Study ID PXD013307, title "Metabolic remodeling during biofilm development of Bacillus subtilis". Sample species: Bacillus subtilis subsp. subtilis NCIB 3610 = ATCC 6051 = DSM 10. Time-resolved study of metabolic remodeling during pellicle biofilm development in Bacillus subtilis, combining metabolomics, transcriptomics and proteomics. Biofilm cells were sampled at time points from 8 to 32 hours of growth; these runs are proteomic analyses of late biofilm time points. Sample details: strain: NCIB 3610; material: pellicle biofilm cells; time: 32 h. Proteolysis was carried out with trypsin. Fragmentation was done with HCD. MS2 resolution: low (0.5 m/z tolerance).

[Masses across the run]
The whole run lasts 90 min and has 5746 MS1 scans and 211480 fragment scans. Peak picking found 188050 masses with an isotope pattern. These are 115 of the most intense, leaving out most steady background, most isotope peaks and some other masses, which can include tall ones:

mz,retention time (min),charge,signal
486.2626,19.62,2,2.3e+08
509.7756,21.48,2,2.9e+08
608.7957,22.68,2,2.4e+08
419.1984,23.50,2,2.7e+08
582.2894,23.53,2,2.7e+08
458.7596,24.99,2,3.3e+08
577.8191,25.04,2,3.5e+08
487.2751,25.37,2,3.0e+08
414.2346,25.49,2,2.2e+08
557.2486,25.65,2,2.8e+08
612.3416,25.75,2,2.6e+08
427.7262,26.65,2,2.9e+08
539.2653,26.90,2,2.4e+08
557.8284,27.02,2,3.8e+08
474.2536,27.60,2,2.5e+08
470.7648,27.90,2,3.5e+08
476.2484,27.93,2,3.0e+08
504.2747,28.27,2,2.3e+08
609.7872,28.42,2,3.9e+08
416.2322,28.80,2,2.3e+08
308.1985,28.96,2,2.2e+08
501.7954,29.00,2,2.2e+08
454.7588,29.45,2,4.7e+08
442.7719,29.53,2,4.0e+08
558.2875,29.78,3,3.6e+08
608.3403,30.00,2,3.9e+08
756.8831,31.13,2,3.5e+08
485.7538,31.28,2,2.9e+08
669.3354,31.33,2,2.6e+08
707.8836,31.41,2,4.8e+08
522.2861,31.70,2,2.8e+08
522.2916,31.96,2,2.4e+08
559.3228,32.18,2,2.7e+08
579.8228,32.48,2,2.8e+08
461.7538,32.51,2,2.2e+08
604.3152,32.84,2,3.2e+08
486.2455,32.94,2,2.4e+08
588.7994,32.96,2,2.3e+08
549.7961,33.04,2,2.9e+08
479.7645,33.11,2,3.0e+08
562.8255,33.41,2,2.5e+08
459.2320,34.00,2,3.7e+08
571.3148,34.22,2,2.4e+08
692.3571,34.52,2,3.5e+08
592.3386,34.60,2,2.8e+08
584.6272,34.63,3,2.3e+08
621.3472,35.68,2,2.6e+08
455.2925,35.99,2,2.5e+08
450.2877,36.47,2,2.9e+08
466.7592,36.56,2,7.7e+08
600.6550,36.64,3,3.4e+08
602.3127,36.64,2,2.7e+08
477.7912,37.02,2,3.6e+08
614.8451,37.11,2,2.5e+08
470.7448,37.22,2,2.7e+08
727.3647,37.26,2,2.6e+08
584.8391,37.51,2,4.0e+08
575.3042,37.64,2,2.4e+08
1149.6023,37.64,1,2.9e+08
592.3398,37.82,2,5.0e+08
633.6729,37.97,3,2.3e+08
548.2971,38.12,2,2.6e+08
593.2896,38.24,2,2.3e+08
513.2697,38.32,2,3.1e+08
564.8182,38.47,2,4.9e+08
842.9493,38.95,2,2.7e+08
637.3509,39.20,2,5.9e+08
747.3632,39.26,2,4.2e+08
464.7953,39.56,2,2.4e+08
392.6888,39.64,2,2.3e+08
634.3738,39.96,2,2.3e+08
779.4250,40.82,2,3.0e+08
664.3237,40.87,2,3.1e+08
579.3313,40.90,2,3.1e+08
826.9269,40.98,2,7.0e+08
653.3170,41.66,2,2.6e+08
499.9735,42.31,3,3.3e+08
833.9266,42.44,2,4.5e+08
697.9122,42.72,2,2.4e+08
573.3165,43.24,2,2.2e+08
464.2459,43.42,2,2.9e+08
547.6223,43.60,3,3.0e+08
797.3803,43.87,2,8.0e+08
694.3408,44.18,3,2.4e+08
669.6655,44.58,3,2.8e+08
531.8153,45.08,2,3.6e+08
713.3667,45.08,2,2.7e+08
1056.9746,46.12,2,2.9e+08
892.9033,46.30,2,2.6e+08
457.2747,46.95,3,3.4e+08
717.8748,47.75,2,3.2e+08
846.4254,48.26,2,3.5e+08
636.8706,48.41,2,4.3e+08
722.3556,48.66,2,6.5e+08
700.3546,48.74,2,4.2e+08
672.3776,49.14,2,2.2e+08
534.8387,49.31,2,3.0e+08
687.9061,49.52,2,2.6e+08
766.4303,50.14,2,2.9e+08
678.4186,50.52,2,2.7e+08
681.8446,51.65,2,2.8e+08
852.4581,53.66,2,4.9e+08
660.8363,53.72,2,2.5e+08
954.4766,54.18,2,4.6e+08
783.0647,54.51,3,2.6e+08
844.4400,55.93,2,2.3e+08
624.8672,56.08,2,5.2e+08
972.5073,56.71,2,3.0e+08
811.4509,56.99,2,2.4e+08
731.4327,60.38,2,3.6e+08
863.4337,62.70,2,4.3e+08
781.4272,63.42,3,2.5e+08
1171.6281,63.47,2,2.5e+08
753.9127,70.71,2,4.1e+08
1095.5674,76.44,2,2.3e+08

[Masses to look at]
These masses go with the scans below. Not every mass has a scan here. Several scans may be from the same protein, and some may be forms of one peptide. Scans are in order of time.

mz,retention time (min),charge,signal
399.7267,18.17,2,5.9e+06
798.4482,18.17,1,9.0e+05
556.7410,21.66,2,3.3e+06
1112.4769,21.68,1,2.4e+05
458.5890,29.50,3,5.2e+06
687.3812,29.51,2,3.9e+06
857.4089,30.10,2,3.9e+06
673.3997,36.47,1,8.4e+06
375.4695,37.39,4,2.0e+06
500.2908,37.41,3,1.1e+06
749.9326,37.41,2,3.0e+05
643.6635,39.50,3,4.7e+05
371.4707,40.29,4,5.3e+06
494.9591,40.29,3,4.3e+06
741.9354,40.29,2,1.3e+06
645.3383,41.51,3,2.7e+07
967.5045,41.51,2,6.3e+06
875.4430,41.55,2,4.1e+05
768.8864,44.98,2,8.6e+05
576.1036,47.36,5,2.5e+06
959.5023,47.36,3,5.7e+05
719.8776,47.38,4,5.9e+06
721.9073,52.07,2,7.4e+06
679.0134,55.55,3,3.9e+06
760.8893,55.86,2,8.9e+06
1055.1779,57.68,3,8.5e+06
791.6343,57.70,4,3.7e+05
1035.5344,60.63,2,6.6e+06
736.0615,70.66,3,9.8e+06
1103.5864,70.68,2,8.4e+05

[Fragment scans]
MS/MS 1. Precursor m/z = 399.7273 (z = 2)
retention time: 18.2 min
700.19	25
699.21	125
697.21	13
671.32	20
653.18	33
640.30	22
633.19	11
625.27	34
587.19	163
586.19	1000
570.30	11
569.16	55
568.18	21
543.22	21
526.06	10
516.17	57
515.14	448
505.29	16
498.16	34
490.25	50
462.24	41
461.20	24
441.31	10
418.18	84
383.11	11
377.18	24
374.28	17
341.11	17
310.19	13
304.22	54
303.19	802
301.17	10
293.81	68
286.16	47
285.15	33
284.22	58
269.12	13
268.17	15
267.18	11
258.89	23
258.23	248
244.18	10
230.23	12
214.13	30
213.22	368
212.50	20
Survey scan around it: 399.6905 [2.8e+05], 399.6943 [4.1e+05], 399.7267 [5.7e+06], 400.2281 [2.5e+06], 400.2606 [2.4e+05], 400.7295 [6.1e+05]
Leading candidate: VIAPDQR [99%]
From: AB hydrolase superfamily protein YfhM (yfhM, O31581)
What each peak is: y2+ at 303.19, y3+ at 418.18, y4+ at 515.14, y4++ at 258.23, y5+ at 586.19, y5++ at 293.81, y6+ at 699.21, b2+ at 213.22, b3+ at 284.22, y2-NH3+ at 286.16, y4-NH3+ at 498.16, y5-H2O+ at 568.18, y5-NH3+ at 569.16, y4+ isotope at 516.17, y5-NH3+ isotope at 570.30, y5+ isotope at 587.19, y6+ isotope at 700.19

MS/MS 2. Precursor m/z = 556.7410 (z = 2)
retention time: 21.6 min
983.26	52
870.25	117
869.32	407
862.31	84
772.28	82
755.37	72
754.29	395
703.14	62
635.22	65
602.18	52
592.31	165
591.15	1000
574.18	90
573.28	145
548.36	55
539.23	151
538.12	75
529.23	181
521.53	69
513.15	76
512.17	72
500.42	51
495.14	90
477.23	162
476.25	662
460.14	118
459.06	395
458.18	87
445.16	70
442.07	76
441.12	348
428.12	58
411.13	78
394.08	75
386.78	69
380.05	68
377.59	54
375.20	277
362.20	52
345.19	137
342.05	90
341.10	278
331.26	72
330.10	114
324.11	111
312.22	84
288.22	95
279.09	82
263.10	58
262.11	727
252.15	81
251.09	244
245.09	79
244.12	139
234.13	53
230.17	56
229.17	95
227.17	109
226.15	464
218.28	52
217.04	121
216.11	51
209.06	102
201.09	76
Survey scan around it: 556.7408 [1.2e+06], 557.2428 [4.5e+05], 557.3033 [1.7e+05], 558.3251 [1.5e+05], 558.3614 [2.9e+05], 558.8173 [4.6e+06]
Leading candidate: ENDYDTLDK [99%]
From: AB hydrolase superfamily protein YfhM (yfhM, O31581)
What each peak is: y2+ at 262.11, y3+ at 375.20, y4+ at 476.25, y5+ at 591.15, y6+ at 754.29, y7+ at 869.32, b2+ at 244.12, y5-H2O+ at 573.28, b2-H2O+ at 226.15, b3-H2O+ at 341.10, a2+ at 216.11, y4+ isotope at 477.23, y5+ isotope at 592.31, y6+ isotope at 755.37, y7+ isotope at 870.25

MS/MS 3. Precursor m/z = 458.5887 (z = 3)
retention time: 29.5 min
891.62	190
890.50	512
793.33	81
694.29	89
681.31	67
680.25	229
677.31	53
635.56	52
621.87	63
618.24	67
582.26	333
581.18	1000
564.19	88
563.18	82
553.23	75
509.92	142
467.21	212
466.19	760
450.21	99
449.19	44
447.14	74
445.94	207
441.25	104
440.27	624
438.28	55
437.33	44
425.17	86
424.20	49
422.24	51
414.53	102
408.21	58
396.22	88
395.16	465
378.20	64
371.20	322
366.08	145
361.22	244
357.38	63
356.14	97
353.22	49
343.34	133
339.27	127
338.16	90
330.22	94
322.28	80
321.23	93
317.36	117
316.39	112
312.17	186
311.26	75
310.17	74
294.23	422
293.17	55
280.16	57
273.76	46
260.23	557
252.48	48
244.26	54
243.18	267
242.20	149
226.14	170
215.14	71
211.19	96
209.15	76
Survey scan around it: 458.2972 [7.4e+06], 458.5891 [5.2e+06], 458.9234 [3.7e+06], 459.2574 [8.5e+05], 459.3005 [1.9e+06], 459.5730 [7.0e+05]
Leading candidate: NQIKPLVDAGYR [99%]
From: AB hydrolase superfamily protein YfhM (yfhM, O31581)
What each peak is: y2+ at 338.16, y3+ at 395.16, y4+ at 466.19, y5+ at 581.18, y6+ at 680.25, y7+ at 793.33, y8+ at 890.50, b3+ at 356.14, b6+ at 694.29, y4-NH3+ at 449.19, y5-H2O+ at 563.18, b6-NH3+ at 677.31, a2+ at 215.14, y8++ or b8-H2O++ at 445.94, y9++ or b10-H2O++ at 509.92, y5-NH3+ or b5-NH3+ at 564.19, y3+ isotope at 396.22, y5+ isotope at 582.26, y6+ isotope at 681.31, y8+ isotope at 891.62

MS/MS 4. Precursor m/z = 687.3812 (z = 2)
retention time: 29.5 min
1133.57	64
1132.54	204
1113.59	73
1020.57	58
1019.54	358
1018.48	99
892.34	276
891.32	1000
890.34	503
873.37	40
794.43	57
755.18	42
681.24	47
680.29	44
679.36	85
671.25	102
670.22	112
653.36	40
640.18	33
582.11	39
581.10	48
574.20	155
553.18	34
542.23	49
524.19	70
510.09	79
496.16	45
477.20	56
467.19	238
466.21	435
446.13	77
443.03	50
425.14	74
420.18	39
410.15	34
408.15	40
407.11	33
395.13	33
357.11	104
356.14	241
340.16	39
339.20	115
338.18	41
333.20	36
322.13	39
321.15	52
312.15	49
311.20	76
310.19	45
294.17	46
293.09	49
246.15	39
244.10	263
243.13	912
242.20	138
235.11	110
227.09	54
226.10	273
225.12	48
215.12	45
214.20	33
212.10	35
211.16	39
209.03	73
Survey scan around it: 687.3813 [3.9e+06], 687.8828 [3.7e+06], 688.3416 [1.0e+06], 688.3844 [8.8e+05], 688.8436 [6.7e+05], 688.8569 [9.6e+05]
Same neutral mass as scan 3, in a different charge state and at about the same time. Shared peaks include scan 3's b3+, y3+, y4+ and y8+.
Leading candidate: NQIKPLVDAGYR [99%]
From: AB hydrolase superfamily protein YfhM (yfhM, O31581)
What each peak is: y3+ at 395.13, y4+ at 466.21, y8+ at 890.34, y9+ at 1018.48, b2+ at 243.13, b3+ at 356.14, y2-NH3+ at 321.15, y8-NH3+ at 873.37, y10-H2O+ at 1113.59, b2-H2O+ at 225.12, b2-NH3+ at 226.10, b3-NH3+ at 339.20, b10-NH3+ at 1019.54, a2+ at 215.12, precursor-NH3++ at 679.36, b10-NH3+ isotope at 1020.57

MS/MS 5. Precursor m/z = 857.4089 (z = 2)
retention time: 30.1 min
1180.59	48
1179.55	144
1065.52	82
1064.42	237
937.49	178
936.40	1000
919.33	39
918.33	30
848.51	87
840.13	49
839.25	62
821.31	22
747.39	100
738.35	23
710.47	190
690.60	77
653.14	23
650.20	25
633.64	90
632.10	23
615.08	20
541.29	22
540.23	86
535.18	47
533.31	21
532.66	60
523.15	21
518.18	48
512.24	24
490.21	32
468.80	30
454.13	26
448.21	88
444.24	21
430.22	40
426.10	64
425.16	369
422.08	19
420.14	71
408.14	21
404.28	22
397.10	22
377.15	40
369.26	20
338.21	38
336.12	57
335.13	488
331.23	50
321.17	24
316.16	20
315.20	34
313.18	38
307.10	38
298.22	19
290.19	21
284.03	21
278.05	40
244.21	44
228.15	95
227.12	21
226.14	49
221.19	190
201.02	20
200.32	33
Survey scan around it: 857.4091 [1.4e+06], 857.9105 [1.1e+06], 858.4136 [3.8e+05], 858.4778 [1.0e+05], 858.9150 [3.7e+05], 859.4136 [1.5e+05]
Leading candidate: GYNLSDKPEGIDSYR [99%]
From: AB hydrolase superfamily protein YfhM (yfhM, O31581)
What each peak is: y2+ at 338.21, y3+ at 425.16, y4+ at 540.23, y6+ at 710.47, y8+ at 936.40, y8++ at 468.80, y9+ at 1064.42, y10+ at 1179.55, y11++ at 633.64, y13++ at 747.39, b2+ at 221.19, b3+ at 335.13, b4+ at 448.21, b5+ at 535.18, b6+ at 650.20, y2-NH3+ at 321.17, y3-NH3+ at 408.14, y4-NH3+ at 523.15, y7-H2O+ at 821.31, y8-H2O+ at 918.33, y8-NH3+ at 919.33, b4-H2O+ at 430.22, b5-NH3+ at 518.18, a3+ at 307.10, precursor-H2O++ at 848.51, y3+ isotope at 426.10, y4+ isotope at 541.29, y8+ isotope at 937.49, y9+ isotope at 1065.52, y10+ isotope at 1180.59

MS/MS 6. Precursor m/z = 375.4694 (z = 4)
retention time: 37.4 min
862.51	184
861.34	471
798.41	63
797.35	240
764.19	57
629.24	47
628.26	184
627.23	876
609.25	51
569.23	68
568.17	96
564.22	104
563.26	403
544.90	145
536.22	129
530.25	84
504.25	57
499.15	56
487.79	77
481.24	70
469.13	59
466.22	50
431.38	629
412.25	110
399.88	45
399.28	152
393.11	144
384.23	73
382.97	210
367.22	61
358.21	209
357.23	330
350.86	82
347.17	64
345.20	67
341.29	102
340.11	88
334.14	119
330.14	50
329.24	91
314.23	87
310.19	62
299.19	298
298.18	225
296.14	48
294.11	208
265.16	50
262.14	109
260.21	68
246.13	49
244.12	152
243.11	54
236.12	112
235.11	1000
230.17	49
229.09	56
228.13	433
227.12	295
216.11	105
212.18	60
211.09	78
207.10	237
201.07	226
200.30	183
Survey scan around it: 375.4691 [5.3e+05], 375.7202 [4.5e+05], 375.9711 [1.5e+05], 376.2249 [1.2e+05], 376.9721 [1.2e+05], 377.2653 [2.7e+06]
Leading candidate: LIAINIPHPHVM(ox)K [99%]
From: AB hydrolase superfamily protein YfhM (yfhM, O31581)
What each peak is: y2+ at 294.11, y3+ at 393.11, y4+ at 530.25, y5+ at 627.23, y5++ at 314.23, y6++ at 382.97, y7+ at 861.34, y7++ at 431.38, y8++ at 487.79, b2+ at 227.12, b3+ at 298.18, y5-H2O+ at 609.25, y9++ or b10-H2O++ at 544.90, y5+ isotope at 628.26, y7+ isotope at 862.51

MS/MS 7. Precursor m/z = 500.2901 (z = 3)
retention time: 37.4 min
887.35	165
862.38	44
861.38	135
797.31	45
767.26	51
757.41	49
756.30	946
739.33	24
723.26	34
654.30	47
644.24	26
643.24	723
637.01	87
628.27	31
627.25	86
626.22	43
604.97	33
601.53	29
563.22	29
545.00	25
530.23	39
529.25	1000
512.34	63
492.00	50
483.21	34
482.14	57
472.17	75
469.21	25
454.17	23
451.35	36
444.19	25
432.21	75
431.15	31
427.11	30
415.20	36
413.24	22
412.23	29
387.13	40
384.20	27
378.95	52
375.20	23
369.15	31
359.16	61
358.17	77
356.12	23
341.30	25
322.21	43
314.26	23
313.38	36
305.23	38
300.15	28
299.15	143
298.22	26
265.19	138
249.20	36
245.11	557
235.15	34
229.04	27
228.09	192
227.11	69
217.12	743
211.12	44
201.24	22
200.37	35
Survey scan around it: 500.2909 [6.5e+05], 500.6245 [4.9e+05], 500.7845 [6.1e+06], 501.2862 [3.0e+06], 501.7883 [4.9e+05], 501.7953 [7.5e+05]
Same neutral mass as scan 6, at another charge and at about the same time. Shared peaks include that scan's b2+, b3+, y5+ and y7+.
Leading candidate: LIAINIPHPHVM(ox)K [90%]
From: AB hydrolase superfamily protein YfhM (yfhM, O31581)
What each peak is: y5+ at 627.25, y7+ at 861.38, y11++ at 637.01, b2+ at 227.11, b3+ at 298.22, y5+ isotope at 628.27, y7+ isotope at 862.38

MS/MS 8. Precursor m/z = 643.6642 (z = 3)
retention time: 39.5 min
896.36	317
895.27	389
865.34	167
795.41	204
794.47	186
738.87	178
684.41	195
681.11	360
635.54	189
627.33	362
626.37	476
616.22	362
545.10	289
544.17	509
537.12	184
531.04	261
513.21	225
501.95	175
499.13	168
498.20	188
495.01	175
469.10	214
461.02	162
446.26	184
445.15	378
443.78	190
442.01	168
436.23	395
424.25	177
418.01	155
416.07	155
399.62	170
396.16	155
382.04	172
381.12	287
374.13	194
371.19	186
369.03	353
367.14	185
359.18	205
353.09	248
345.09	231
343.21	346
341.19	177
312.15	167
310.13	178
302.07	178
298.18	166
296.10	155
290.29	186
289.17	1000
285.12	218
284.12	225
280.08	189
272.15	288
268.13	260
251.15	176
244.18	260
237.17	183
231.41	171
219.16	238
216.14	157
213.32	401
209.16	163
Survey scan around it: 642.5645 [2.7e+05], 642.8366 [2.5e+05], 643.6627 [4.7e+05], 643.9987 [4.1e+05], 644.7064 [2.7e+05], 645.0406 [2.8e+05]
Leading candidate: C(cam)QFVNTNGITLHVAAAGR [90%]
From: AB hydrolase superfamily protein YfhM (yfhM, O31581)
What each peak is: y4+ at 374.13, y5+ at 445.15, y6+ at 544.17, y7+ at 681.11, y8+ at 794.47, y9+ at 895.27, b2+ at 289.17, b3+ at 436.23, b3-H2O+ at 418.01

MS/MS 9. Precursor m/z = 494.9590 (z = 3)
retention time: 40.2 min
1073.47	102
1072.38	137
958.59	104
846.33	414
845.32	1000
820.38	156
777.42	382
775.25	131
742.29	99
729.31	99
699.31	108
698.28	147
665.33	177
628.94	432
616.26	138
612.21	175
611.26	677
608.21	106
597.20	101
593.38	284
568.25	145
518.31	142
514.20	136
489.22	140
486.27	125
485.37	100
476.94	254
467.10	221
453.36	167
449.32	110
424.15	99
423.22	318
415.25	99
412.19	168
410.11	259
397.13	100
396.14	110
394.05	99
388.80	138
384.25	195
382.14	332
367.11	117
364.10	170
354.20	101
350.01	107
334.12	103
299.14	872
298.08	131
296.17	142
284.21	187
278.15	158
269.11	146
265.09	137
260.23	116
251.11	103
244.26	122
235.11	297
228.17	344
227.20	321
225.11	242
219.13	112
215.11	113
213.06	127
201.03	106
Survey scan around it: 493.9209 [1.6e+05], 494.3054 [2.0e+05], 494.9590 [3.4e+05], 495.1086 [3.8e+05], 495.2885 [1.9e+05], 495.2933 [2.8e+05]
Relative to scan 7, this peptide measures about 15.99 Da lighter. Recurring here: that scan's b2+ and b3+. Moved by the same mass, divided by the ion's charge: that scan's y5+ to 611.26, y7+ to 845.32, y11++ to 628.94.
Leading candidate: LIAINIPHPHVMK [98%]
From: AB hydrolase superfamily protein YfhM (yfhM, O31581)
What each peak is: y2+ at 278.15, y4+ at 514.20, y5+ at 611.26, y7+ at 845.32, y7++ at 423.22, y8+ at 958.59, y9+ at 1072.38, y10+++ at 396.14, y11++ at 628.94, b2+ at 227.20, b3+ at 298.08, b9++ at 485.37, y10++ or y5-H2O+ at 593.38, precursor-H2O+++ at 489.22, y5+ isotope at 612.21, y7+ isotope at 846.33, y9+ isotope at 1073.47

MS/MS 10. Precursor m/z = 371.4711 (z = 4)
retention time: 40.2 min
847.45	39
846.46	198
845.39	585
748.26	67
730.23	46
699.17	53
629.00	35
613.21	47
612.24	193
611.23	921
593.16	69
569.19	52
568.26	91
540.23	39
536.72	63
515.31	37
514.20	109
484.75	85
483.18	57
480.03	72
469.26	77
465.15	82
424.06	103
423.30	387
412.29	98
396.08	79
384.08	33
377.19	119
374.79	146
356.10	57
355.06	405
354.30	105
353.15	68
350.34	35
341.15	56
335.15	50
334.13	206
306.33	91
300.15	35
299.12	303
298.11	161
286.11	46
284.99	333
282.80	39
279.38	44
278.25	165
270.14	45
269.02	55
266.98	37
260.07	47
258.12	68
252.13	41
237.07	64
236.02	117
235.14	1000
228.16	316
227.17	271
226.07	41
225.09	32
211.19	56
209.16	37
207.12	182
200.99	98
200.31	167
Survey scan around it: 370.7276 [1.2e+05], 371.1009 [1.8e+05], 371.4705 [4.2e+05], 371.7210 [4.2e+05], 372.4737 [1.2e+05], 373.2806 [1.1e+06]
Same neutral mass as scan 9, in a different charge state and at about the same time. Shared peaks include scan 9's b2+, b3+, y2+, y4+, y5+, y7+, y7++ and y11++.
Leading candidate: LIAINIPHPHVMK [99%]
From: AB hydrolase superfamily protein YfhM (yfhM, O31581)
What each peak is: y2+ at 278.25, y3+ at 377.19, y4+ at 514.20, y5+ at 611.23, y5++ at 306.33, y6+ at 748.26, y6++ at 374.79, y7+ at 845.39, y7++ at 423.30, y9++ at 536.72, y11++ at 629.00, b2+ at 227.17, b3+ at 298.11, y2-H2O+ at 260.07, b2-H2O+ at 209.16, y4+ isotope at 515.31, y5+ isotope at 612.24, y7+ isotope at 846.46

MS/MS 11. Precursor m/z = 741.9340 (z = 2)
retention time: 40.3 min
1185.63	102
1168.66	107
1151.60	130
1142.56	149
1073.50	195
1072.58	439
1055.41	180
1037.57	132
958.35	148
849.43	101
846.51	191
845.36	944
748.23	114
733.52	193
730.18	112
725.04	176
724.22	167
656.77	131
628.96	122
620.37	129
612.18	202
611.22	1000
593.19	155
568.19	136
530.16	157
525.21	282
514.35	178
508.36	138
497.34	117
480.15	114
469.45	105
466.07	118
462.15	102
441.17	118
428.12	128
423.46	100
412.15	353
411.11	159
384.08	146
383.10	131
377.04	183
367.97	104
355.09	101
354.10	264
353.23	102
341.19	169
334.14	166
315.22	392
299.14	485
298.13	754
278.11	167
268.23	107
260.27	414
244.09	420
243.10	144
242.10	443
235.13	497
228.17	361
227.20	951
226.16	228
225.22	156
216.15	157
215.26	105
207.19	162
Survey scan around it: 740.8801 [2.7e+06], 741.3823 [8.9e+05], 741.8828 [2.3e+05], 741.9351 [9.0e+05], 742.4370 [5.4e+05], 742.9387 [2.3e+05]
Same neutral mass as scan 9, at another charge and at about the same time. The peaks in common include scan 9's b3+, y2+, y4+, y5+, y7+, y8+, y9+ and y11++.
Leading candidate: LIAINIPHPHVMK [99%]
From: AB hydrolase superfamily protein YfhM (yfhM, O31581)
What each peak is: y2+ at 278.11, y3+ at 377.04, y4+ at 514.35, y5+ at 611.22, y6+ at 748.23, y7+ at 845.36, y8+ at 958.35, y9+ at 1072.58, y10+ at 1185.63, y11++ at 628.96, b2+ at 227.20, b3+ at 298.13, b4+ at 411.11, b5+ at 525.21, b5-NH3+ at 508.36, b6-H2O+ at 620.37, a4+ at 383.10, a5+ at 497.34, y5-H2O+ or y10++ at 593.19, y5+ isotope at 612.18, y7+ isotope at 846.51, y9+ isotope at 1073.50

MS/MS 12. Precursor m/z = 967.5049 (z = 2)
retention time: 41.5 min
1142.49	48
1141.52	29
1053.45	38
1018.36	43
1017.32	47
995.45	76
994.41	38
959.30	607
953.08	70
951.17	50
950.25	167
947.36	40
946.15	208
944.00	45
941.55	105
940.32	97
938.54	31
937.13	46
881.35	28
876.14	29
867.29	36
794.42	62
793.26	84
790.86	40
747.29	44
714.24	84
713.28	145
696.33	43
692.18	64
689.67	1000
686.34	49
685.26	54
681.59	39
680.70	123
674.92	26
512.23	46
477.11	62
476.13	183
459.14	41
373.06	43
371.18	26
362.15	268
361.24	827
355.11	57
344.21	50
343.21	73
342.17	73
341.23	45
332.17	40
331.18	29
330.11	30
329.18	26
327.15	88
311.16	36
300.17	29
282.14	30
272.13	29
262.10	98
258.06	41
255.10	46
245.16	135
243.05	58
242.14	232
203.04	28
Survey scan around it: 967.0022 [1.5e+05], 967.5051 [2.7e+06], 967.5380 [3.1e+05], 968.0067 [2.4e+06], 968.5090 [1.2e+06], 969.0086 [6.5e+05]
Leading candidate: AIGLSDRPALFTSEDVSR [99%]
From: AB hydrolase superfamily protein YfhM (yfhM, O31581)
What each peak is: y2+ at 262.10, y3+ at 361.24, y4+ at 476.13, y6+ at 692.18, y7+ at 793.26, y8+ at 940.32, y9+ at 1053.45, y12++ at 689.67, b3+ at 242.14, b4+ at 355.11, b7+ at 713.28, b9+ at 881.35, b10+ at 994.41, b11+ at 1141.52, y4-NH3+ at 459.14, b7-NH3+ at 696.33, a4+ at 327.15, a7+ at 685.26, precursor-NH3++ at 959.30, y3+ isotope at 362.15, y4+ isotope at 477.11, b7+ isotope at 714.24

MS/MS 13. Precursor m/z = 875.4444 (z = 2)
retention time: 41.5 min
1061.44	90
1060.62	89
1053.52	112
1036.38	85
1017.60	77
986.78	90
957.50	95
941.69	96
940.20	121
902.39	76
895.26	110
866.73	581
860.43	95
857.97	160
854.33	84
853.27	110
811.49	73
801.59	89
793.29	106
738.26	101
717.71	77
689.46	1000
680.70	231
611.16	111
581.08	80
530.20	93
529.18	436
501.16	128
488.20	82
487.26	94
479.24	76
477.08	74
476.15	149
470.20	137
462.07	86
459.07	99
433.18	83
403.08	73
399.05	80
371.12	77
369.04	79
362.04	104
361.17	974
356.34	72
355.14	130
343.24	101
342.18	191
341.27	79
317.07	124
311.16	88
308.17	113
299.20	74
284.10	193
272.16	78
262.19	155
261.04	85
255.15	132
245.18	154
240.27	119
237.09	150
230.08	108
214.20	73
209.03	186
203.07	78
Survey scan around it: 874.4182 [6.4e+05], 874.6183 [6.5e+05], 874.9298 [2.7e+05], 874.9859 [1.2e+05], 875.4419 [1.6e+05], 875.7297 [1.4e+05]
Against scan 12, this peptide measures about 184.12 Da lighter. The two peak together, so the shorter may have broken off the longer in the ion source. Shared peaks include scan 12's y2+, y3+, y4+, y7+, y9+ and y12++. Moved by the same mass: scan 12's b7+ to 529.18 (b5+ here), b11+ to 957.50 (b9+ here).
Leading candidate: GLSDRPALFTSEDVSR [99%]
From: AB hydrolase superfamily protein YfhM (yfhM, O31581)
What each peak is: y2+ at 262.19, y3+ at 361.17, y4+ at 476.15, y7+ at 793.29, y9+ at 1053.52, y12++ at 689.46, b5+ at 529.18, b9+ at 957.50, b9++ at 479.24, b4-H2O+ at 355.14, a3+ at 230.08, a5+ at 501.16, precursor-H2O++ at 866.73, y3+ isotope at 362.04, b5+ isotope at 530.20

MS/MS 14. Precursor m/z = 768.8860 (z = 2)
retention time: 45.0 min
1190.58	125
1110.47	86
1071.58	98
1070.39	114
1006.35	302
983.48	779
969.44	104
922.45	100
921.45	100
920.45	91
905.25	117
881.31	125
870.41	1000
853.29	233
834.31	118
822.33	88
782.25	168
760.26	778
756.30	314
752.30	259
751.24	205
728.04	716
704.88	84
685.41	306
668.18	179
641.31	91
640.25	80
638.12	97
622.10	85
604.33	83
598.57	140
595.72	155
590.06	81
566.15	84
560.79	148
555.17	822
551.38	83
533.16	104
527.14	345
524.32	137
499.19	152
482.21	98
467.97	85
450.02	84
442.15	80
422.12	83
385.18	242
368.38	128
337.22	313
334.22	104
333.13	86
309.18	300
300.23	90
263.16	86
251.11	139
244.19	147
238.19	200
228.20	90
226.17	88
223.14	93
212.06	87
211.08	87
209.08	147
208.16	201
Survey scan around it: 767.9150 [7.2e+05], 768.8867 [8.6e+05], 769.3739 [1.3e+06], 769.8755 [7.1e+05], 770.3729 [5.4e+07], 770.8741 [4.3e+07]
Leading candidate: QPGALTAM(ox)LNWYR [99%]
From: AB hydrolase superfamily protein YfhM (yfhM, O31581)
What each peak is: y3+ at 524.32, y4+ at 638.12, y5+ at 751.24, y7+ at 969.44, y8+ at 1070.39, y12++ at 704.88, b2+ at 226.17, b2-H2O+ at 208.16, b4-NH3+ at 337.22, b9-H2O+ or y6-NH3+ at 881.31, precursor-H2O++ at 760.26, y8+ isotope at 1071.58

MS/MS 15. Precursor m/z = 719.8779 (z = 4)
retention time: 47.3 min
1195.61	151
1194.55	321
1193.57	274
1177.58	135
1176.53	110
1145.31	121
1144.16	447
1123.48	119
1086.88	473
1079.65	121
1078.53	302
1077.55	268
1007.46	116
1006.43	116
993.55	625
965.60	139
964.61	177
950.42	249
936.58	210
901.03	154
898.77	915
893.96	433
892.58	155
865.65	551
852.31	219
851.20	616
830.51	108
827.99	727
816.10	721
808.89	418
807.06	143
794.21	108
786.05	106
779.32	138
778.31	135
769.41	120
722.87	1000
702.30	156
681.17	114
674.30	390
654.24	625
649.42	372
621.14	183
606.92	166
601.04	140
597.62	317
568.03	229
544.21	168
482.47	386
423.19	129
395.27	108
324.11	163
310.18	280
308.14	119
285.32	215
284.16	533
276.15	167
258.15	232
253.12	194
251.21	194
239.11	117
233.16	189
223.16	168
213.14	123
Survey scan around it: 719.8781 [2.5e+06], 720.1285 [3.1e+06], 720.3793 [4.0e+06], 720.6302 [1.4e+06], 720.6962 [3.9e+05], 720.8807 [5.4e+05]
Leading candidate: AIVIGHDWGGAVAWHLASTRPEYLEK [99%]
From: AB hydrolase superfamily protein YfhM (yfhM, O31581)
What each peak is: y2+ at 276.15, y5+ at 681.17, y6+ at 778.31, y10+ at 1193.57, y10++ at 597.62, y13+++ at 544.21, y14++ at 851.20, y17++ at 964.61, b3+ at 284.16, b8+ at 892.58, b10+ at 1006.43, b11+ at 1077.55, b15++ at 786.05, y2-H2O+ at 258.15, b12+ or y10-NH3+ at 1176.53

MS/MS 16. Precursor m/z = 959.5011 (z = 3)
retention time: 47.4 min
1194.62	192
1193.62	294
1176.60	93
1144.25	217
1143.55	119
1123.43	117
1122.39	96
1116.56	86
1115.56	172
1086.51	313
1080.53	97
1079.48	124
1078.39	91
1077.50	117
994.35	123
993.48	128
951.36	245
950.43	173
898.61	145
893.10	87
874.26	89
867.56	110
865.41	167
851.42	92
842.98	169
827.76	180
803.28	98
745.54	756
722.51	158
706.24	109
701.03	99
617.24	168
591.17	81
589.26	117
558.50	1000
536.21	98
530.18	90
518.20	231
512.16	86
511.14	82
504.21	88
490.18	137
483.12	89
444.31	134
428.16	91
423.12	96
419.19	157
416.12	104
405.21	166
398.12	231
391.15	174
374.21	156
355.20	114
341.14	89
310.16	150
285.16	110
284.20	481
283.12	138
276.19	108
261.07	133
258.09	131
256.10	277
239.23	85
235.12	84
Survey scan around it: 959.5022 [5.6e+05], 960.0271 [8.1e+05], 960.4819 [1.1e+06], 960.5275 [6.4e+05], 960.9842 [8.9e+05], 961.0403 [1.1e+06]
The same neutral mass as scan 15, at another charge and at about the same time. Recurring here: scan 15's b3+, b11+, y2+, y10+ and y14++.
Leading candidate: AIVIGHDWGGAVAWHLASTRPEYLEK [99%]
From: AB hydrolase superfamily protein YfhM (yfhM, O31581)
What each peak is: y2+ at 276.19, y9+ at 1122.39, y10+ at 1193.62, y12++ at 722.51, y14++ at 851.42, y18++ at 993.48, y19++ at 1086.51, y20++ at 1143.55, b3+ at 284.20, b6+ at 591.17, b7+ at 706.24, b11+ at 1077.50, b12+ at 1176.60, a3+ at 256.10, b11+ isotope at 1078.39, y10+ isotope at 1194.62

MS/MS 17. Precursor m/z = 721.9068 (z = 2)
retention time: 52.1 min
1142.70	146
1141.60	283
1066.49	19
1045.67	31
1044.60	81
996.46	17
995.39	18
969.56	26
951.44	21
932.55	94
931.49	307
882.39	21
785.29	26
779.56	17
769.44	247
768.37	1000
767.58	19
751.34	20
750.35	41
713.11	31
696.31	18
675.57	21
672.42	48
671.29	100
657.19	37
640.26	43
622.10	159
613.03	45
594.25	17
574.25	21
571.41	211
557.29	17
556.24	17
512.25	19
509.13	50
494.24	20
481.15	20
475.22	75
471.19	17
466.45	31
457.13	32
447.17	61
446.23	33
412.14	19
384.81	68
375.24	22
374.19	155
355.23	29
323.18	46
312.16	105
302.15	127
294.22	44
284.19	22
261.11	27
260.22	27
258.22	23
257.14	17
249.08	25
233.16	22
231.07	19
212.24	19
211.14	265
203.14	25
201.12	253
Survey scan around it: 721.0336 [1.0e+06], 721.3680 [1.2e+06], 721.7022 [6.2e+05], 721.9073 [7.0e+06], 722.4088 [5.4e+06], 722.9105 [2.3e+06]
Leading candidate: TVTPLYPPQWLK [99%]
From: AB hydrolase superfamily protein YfhM (yfhM, O31581)
What each peak is: y2+ at 260.22, y3+ at 446.23, y4+ at 574.25, y5+ at 671.29, y6+ at 768.37, y6++ at 384.81, y7+ at 931.49, y7++ at 466.45, y8+ at 1044.60, y9+ at 1141.60, y9++ at 571.41, y10++ at 622.10, b2+ at 201.12, b3+ at 302.15, b5+ at 512.25, b3-H2O+ at 284.19, b5-H2O+ at 494.24, a9+ at 969.56, y5+ isotope at 672.42, y6+ isotope at 769.44, y7+ isotope at 932.55, y8+ isotope at 1045.67, y9+ isotope at 1142.70

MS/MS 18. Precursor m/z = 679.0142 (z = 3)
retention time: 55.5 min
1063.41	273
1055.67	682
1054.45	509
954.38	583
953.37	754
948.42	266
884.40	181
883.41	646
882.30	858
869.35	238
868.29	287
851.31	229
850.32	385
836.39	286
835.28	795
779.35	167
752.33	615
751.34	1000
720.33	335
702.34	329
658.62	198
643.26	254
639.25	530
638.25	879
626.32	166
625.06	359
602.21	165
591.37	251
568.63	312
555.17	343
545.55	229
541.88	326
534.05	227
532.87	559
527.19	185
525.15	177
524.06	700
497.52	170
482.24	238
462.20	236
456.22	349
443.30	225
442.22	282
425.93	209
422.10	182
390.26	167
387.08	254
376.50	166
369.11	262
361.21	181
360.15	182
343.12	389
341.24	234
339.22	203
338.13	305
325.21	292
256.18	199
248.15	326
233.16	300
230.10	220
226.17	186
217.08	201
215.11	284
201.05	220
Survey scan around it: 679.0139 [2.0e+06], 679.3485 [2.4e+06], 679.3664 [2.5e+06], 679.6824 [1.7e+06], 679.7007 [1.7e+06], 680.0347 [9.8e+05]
Leading candidate: EAWKQPGALTAMLNWYR [99%]
From: AB hydrolase superfamily protein YfhM (yfhM, O31581)
What each peak is: y2+ at 338.13, y4+ at 638.25, y5+ at 751.34, y6+ at 882.30, y7+ at 953.37, y8+ at 1054.45, b2+ at 201.05, b3+ at 387.08, b5+ at 643.26, b8+ at 868.29, b10++ at 541.88, b3-H2O+ at 369.11, b7-H2O+ at 779.35, b9-H2O++ at 482.24, b10-H2O++ at 532.87, y5+ isotope at 752.33, y7+ isotope at 954.38

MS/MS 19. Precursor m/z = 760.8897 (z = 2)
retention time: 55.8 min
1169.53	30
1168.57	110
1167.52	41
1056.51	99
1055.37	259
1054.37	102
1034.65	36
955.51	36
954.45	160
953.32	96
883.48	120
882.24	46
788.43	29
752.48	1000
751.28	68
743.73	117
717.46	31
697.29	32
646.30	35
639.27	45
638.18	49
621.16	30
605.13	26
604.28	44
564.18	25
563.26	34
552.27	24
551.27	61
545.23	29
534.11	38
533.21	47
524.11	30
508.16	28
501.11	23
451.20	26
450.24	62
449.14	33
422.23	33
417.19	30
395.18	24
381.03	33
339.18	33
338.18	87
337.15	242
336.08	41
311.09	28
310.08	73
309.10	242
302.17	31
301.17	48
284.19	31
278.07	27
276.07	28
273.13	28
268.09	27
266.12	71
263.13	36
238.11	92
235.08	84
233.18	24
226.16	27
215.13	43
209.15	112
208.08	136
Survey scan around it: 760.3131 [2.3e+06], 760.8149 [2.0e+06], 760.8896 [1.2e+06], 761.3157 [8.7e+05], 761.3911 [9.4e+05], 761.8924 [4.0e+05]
Compared with scan 14, this peptide measures about 15.99 Da lighter. Recurring here: scan 14's y3+, y4+ and y5+. Shifted by that mass: scan 14's y7+ to 953.32, y8+ to 1054.37.
Leading candidate: QPGALTAMLNWYR [99%]
From: AB hydrolase superfamily protein YfhM (yfhM, O31581)
What each peak is: y3+ at 524.11, y4+ at 638.18, y5+ at 751.28, y6+ at 882.24, y7+ at 953.32, y8+ at 1054.37, y9+ at 1167.52, b9+ at 883.48, b2-H2O+ at 208.08, b3-NH3+ at 266.12, b4-H2O+ at 336.08, b4-NH3+ at 337.15, b5-H2O+ at 449.14, b5-NH3+ at 450.24, b6-NH3+ at 551.27, b6-NH3+ isotope at 552.27

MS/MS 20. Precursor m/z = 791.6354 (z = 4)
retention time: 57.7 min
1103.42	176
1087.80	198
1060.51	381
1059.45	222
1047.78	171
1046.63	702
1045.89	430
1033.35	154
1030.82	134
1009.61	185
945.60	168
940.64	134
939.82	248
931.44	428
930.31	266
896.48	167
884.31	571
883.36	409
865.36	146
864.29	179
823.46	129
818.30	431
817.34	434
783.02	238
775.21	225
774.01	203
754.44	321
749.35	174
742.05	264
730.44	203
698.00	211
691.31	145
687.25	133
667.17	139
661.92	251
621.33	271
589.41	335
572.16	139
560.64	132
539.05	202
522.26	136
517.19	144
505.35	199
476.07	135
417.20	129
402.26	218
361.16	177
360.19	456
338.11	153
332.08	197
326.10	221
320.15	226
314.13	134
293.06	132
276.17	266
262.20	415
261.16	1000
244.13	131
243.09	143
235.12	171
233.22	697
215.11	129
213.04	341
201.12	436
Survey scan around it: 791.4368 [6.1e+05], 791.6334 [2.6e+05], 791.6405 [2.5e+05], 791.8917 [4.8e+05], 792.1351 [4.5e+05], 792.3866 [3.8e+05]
Leading candidate: SSYIAYFQLPDIPEASLRENDYDTLDK [90%]
From: AB hydrolase superfamily protein YfhM (yfhM, O31581)
What each peak is: y6+ at 754.44, y15++ at 883.36, y15+++ at 589.41, y18++ at 1045.89, y18+++ at 698.00, b3+ at 338.11, b5+ at 522.26, b3-H2O+ at 320.15

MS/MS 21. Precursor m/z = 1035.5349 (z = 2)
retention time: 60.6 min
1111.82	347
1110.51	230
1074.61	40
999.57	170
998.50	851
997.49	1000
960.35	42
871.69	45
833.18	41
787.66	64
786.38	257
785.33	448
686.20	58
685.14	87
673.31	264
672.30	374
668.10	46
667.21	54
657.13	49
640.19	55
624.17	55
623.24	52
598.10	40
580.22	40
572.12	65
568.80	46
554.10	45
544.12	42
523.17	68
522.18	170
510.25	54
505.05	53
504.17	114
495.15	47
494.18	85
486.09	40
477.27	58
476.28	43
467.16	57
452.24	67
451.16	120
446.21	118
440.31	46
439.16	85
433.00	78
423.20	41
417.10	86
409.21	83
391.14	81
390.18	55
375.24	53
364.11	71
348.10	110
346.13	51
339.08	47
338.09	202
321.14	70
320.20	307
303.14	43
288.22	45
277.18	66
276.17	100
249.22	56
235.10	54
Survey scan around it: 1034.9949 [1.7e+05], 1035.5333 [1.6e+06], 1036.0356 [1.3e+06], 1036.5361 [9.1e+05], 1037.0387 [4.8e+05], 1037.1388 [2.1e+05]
Leading candidate: SSYIAYFQLPDIPEASLR [99%]
From: AB hydrolase superfamily protein YfhM (yfhM, O31581)
What each peak is: y2+ at 288.22, y3+ at 375.24, y4+ at 446.21, y6+ at 672.30, y7+ at 785.33, y9+ at 997.49, y10+ at 1110.51, b3+ at 338.09, b4+ at 451.16, b5+ at 522.18, b6+ at 685.14, b8+ at 960.35, b3-H2O+ at 320.20, b5-H2O+ at 504.17, b6-H2O+ at 667.21, a4+ at 423.20, a5+ at 494.18, b5+ isotope at 523.17, y7+ isotope at 786.38

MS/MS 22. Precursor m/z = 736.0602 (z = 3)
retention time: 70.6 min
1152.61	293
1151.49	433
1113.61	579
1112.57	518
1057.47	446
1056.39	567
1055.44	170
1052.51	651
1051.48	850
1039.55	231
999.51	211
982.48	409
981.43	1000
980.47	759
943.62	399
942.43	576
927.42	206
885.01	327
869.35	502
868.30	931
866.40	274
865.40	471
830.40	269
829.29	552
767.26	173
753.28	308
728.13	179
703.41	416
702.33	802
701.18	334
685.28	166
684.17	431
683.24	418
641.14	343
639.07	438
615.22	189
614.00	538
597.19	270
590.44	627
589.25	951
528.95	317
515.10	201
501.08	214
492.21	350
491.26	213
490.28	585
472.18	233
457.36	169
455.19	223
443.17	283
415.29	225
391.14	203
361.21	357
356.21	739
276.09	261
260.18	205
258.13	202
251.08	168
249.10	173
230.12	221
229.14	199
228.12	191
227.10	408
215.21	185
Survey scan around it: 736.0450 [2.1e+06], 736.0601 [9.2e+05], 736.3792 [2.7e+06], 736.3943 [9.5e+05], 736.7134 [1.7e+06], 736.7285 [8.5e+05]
Leading candidate: IDTLRDDIIGLITQFTDEK [99%]
From: AB hydrolase superfamily protein YfhM (yfhM, O31581)
What each peak is: y2+ at 276.09, y3+ at 391.14, y4+ at 492.21, y5+ at 639.07, y6+ at 767.26, y7+ at 868.30, y8+ at 981.43, y10+ at 1151.49, b2+ at 229.14, b4+ at 443.17, b7+ at 829.29, b7++ at 415.29, b8+ at 942.43, b8++ at 472.18, b9+ at 1055.44, b10+ at 1112.57, y2-H2O+ at 258.13, b7+ isotope at 830.40, y7+ isotope at 869.35, b8+ isotope at 943.62, y8+ isotope at 982.48, y10+ isotope at 1152.61

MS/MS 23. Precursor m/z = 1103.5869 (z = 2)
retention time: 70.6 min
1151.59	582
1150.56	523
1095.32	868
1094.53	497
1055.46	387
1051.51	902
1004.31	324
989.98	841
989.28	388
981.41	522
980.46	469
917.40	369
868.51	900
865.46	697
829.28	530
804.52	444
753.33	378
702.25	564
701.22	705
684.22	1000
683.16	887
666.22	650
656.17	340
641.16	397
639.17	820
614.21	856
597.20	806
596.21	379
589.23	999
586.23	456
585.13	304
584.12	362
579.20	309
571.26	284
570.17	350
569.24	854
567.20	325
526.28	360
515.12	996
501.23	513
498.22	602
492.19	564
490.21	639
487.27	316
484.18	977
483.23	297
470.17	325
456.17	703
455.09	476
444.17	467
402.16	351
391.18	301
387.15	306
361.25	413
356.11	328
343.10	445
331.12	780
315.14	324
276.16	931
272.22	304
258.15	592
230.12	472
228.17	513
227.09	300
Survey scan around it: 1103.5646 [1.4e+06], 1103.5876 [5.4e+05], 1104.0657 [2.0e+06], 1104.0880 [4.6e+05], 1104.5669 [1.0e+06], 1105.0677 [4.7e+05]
The same neutral mass as scan 22, in a different charge state and at about the same time. Shared peaks include scan 22's y2+, y3+, y4+, y5+, y7+, y8+ and y10+.
Leading candidate: IDTLRDDIIGLITQFTDEK [99%]
From: AB hydrolase superfamily protein YfhM (yfhM, O31581)
What each peak is: y2+ at 276.16, y3+ at 391.18, y4+ at 492.19, y5+ at 639.17, y7+ at 868.51, y8+ at 981.41, y10+ at 1151.59, y14++ at 804.52

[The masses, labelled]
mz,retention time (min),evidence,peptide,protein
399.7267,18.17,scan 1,VIAPDQR,yfhM
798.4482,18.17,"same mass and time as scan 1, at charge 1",VIAPDQR,yfhM
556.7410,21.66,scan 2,ENDYDTLDK,yfhM
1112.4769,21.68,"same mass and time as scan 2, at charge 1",ENDYDTLDK,yfhM
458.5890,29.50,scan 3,NQIKPLVDAGYR,yfhM
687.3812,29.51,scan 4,NQIKPLVDAGYR,yfhM
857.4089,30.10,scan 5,GYNLSDKPEGIDSYR,yfhM
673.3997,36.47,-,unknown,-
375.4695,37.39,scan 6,LIAINIPHPHVM(ox)K,yfhM
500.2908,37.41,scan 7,LIAINIPHPHVM(ox)K,yfhM
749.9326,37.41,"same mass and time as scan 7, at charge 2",LIAINIPHPHVM(ox)K,yfhM
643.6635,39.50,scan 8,C(cam)QFVNTNGITLHVAAAGR,yfhM
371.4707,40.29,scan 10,LIAINIPHPHVMK,yfhM
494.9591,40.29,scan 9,LIAINIPHPHVMK,yfhM
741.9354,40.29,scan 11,LIAINIPHPHVMK,yfhM
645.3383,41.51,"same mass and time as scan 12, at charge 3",AIGLSDRPALFTSEDVSR,yfhM
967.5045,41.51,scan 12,AIGLSDRPALFTSEDVSR,yfhM
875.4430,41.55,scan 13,GLSDRPALFTSEDVSR,yfhM
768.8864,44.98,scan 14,QPGALTAM(ox)LNWYR,yfhM
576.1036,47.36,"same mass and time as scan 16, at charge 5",AIVIGHDWGGAVAWHLASTRPEYLEK,yfhM
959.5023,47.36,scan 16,AIVIGHDWGGAVAWHLASTRPEYLEK,yfhM
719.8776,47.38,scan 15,AIVIGHDWGGAVAWHLASTRPEYLEK,yfhM
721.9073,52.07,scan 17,TVTPLYPPQWLK,yfhM
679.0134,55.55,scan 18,EAWKQPGALTAMLNWYR,yfhM
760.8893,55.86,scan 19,QPGALTAMLNWYR,yfhM
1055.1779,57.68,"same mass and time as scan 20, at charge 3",SSYIAYFQLPDIPEASLRENDYDTLDK,yfhM
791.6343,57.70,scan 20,SSYIAYFQLPDIPEASLRENDYDTLDK,yfhM
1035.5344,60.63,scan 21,SSYIAYFQLPDIPEASLR,yfhM
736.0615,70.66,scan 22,IDTLRDDIIGLITQFTDEK,yfhM
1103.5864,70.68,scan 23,IDTLRDDIIGLITQFTDEK,yfhM

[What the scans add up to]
- Scans 1, 2, 3, 4, 5, 6, 7, 8, 9, 10, 11, 12, 13, 14, 15, 16, 17, 18, 19, 20, 21, 22 and 23: 15 peptides of AB hydrolase superfamily protein YfhM (yfhM, O31581). These scans cover residues 6-23, 44-192 and 195-211 of its 286 residues.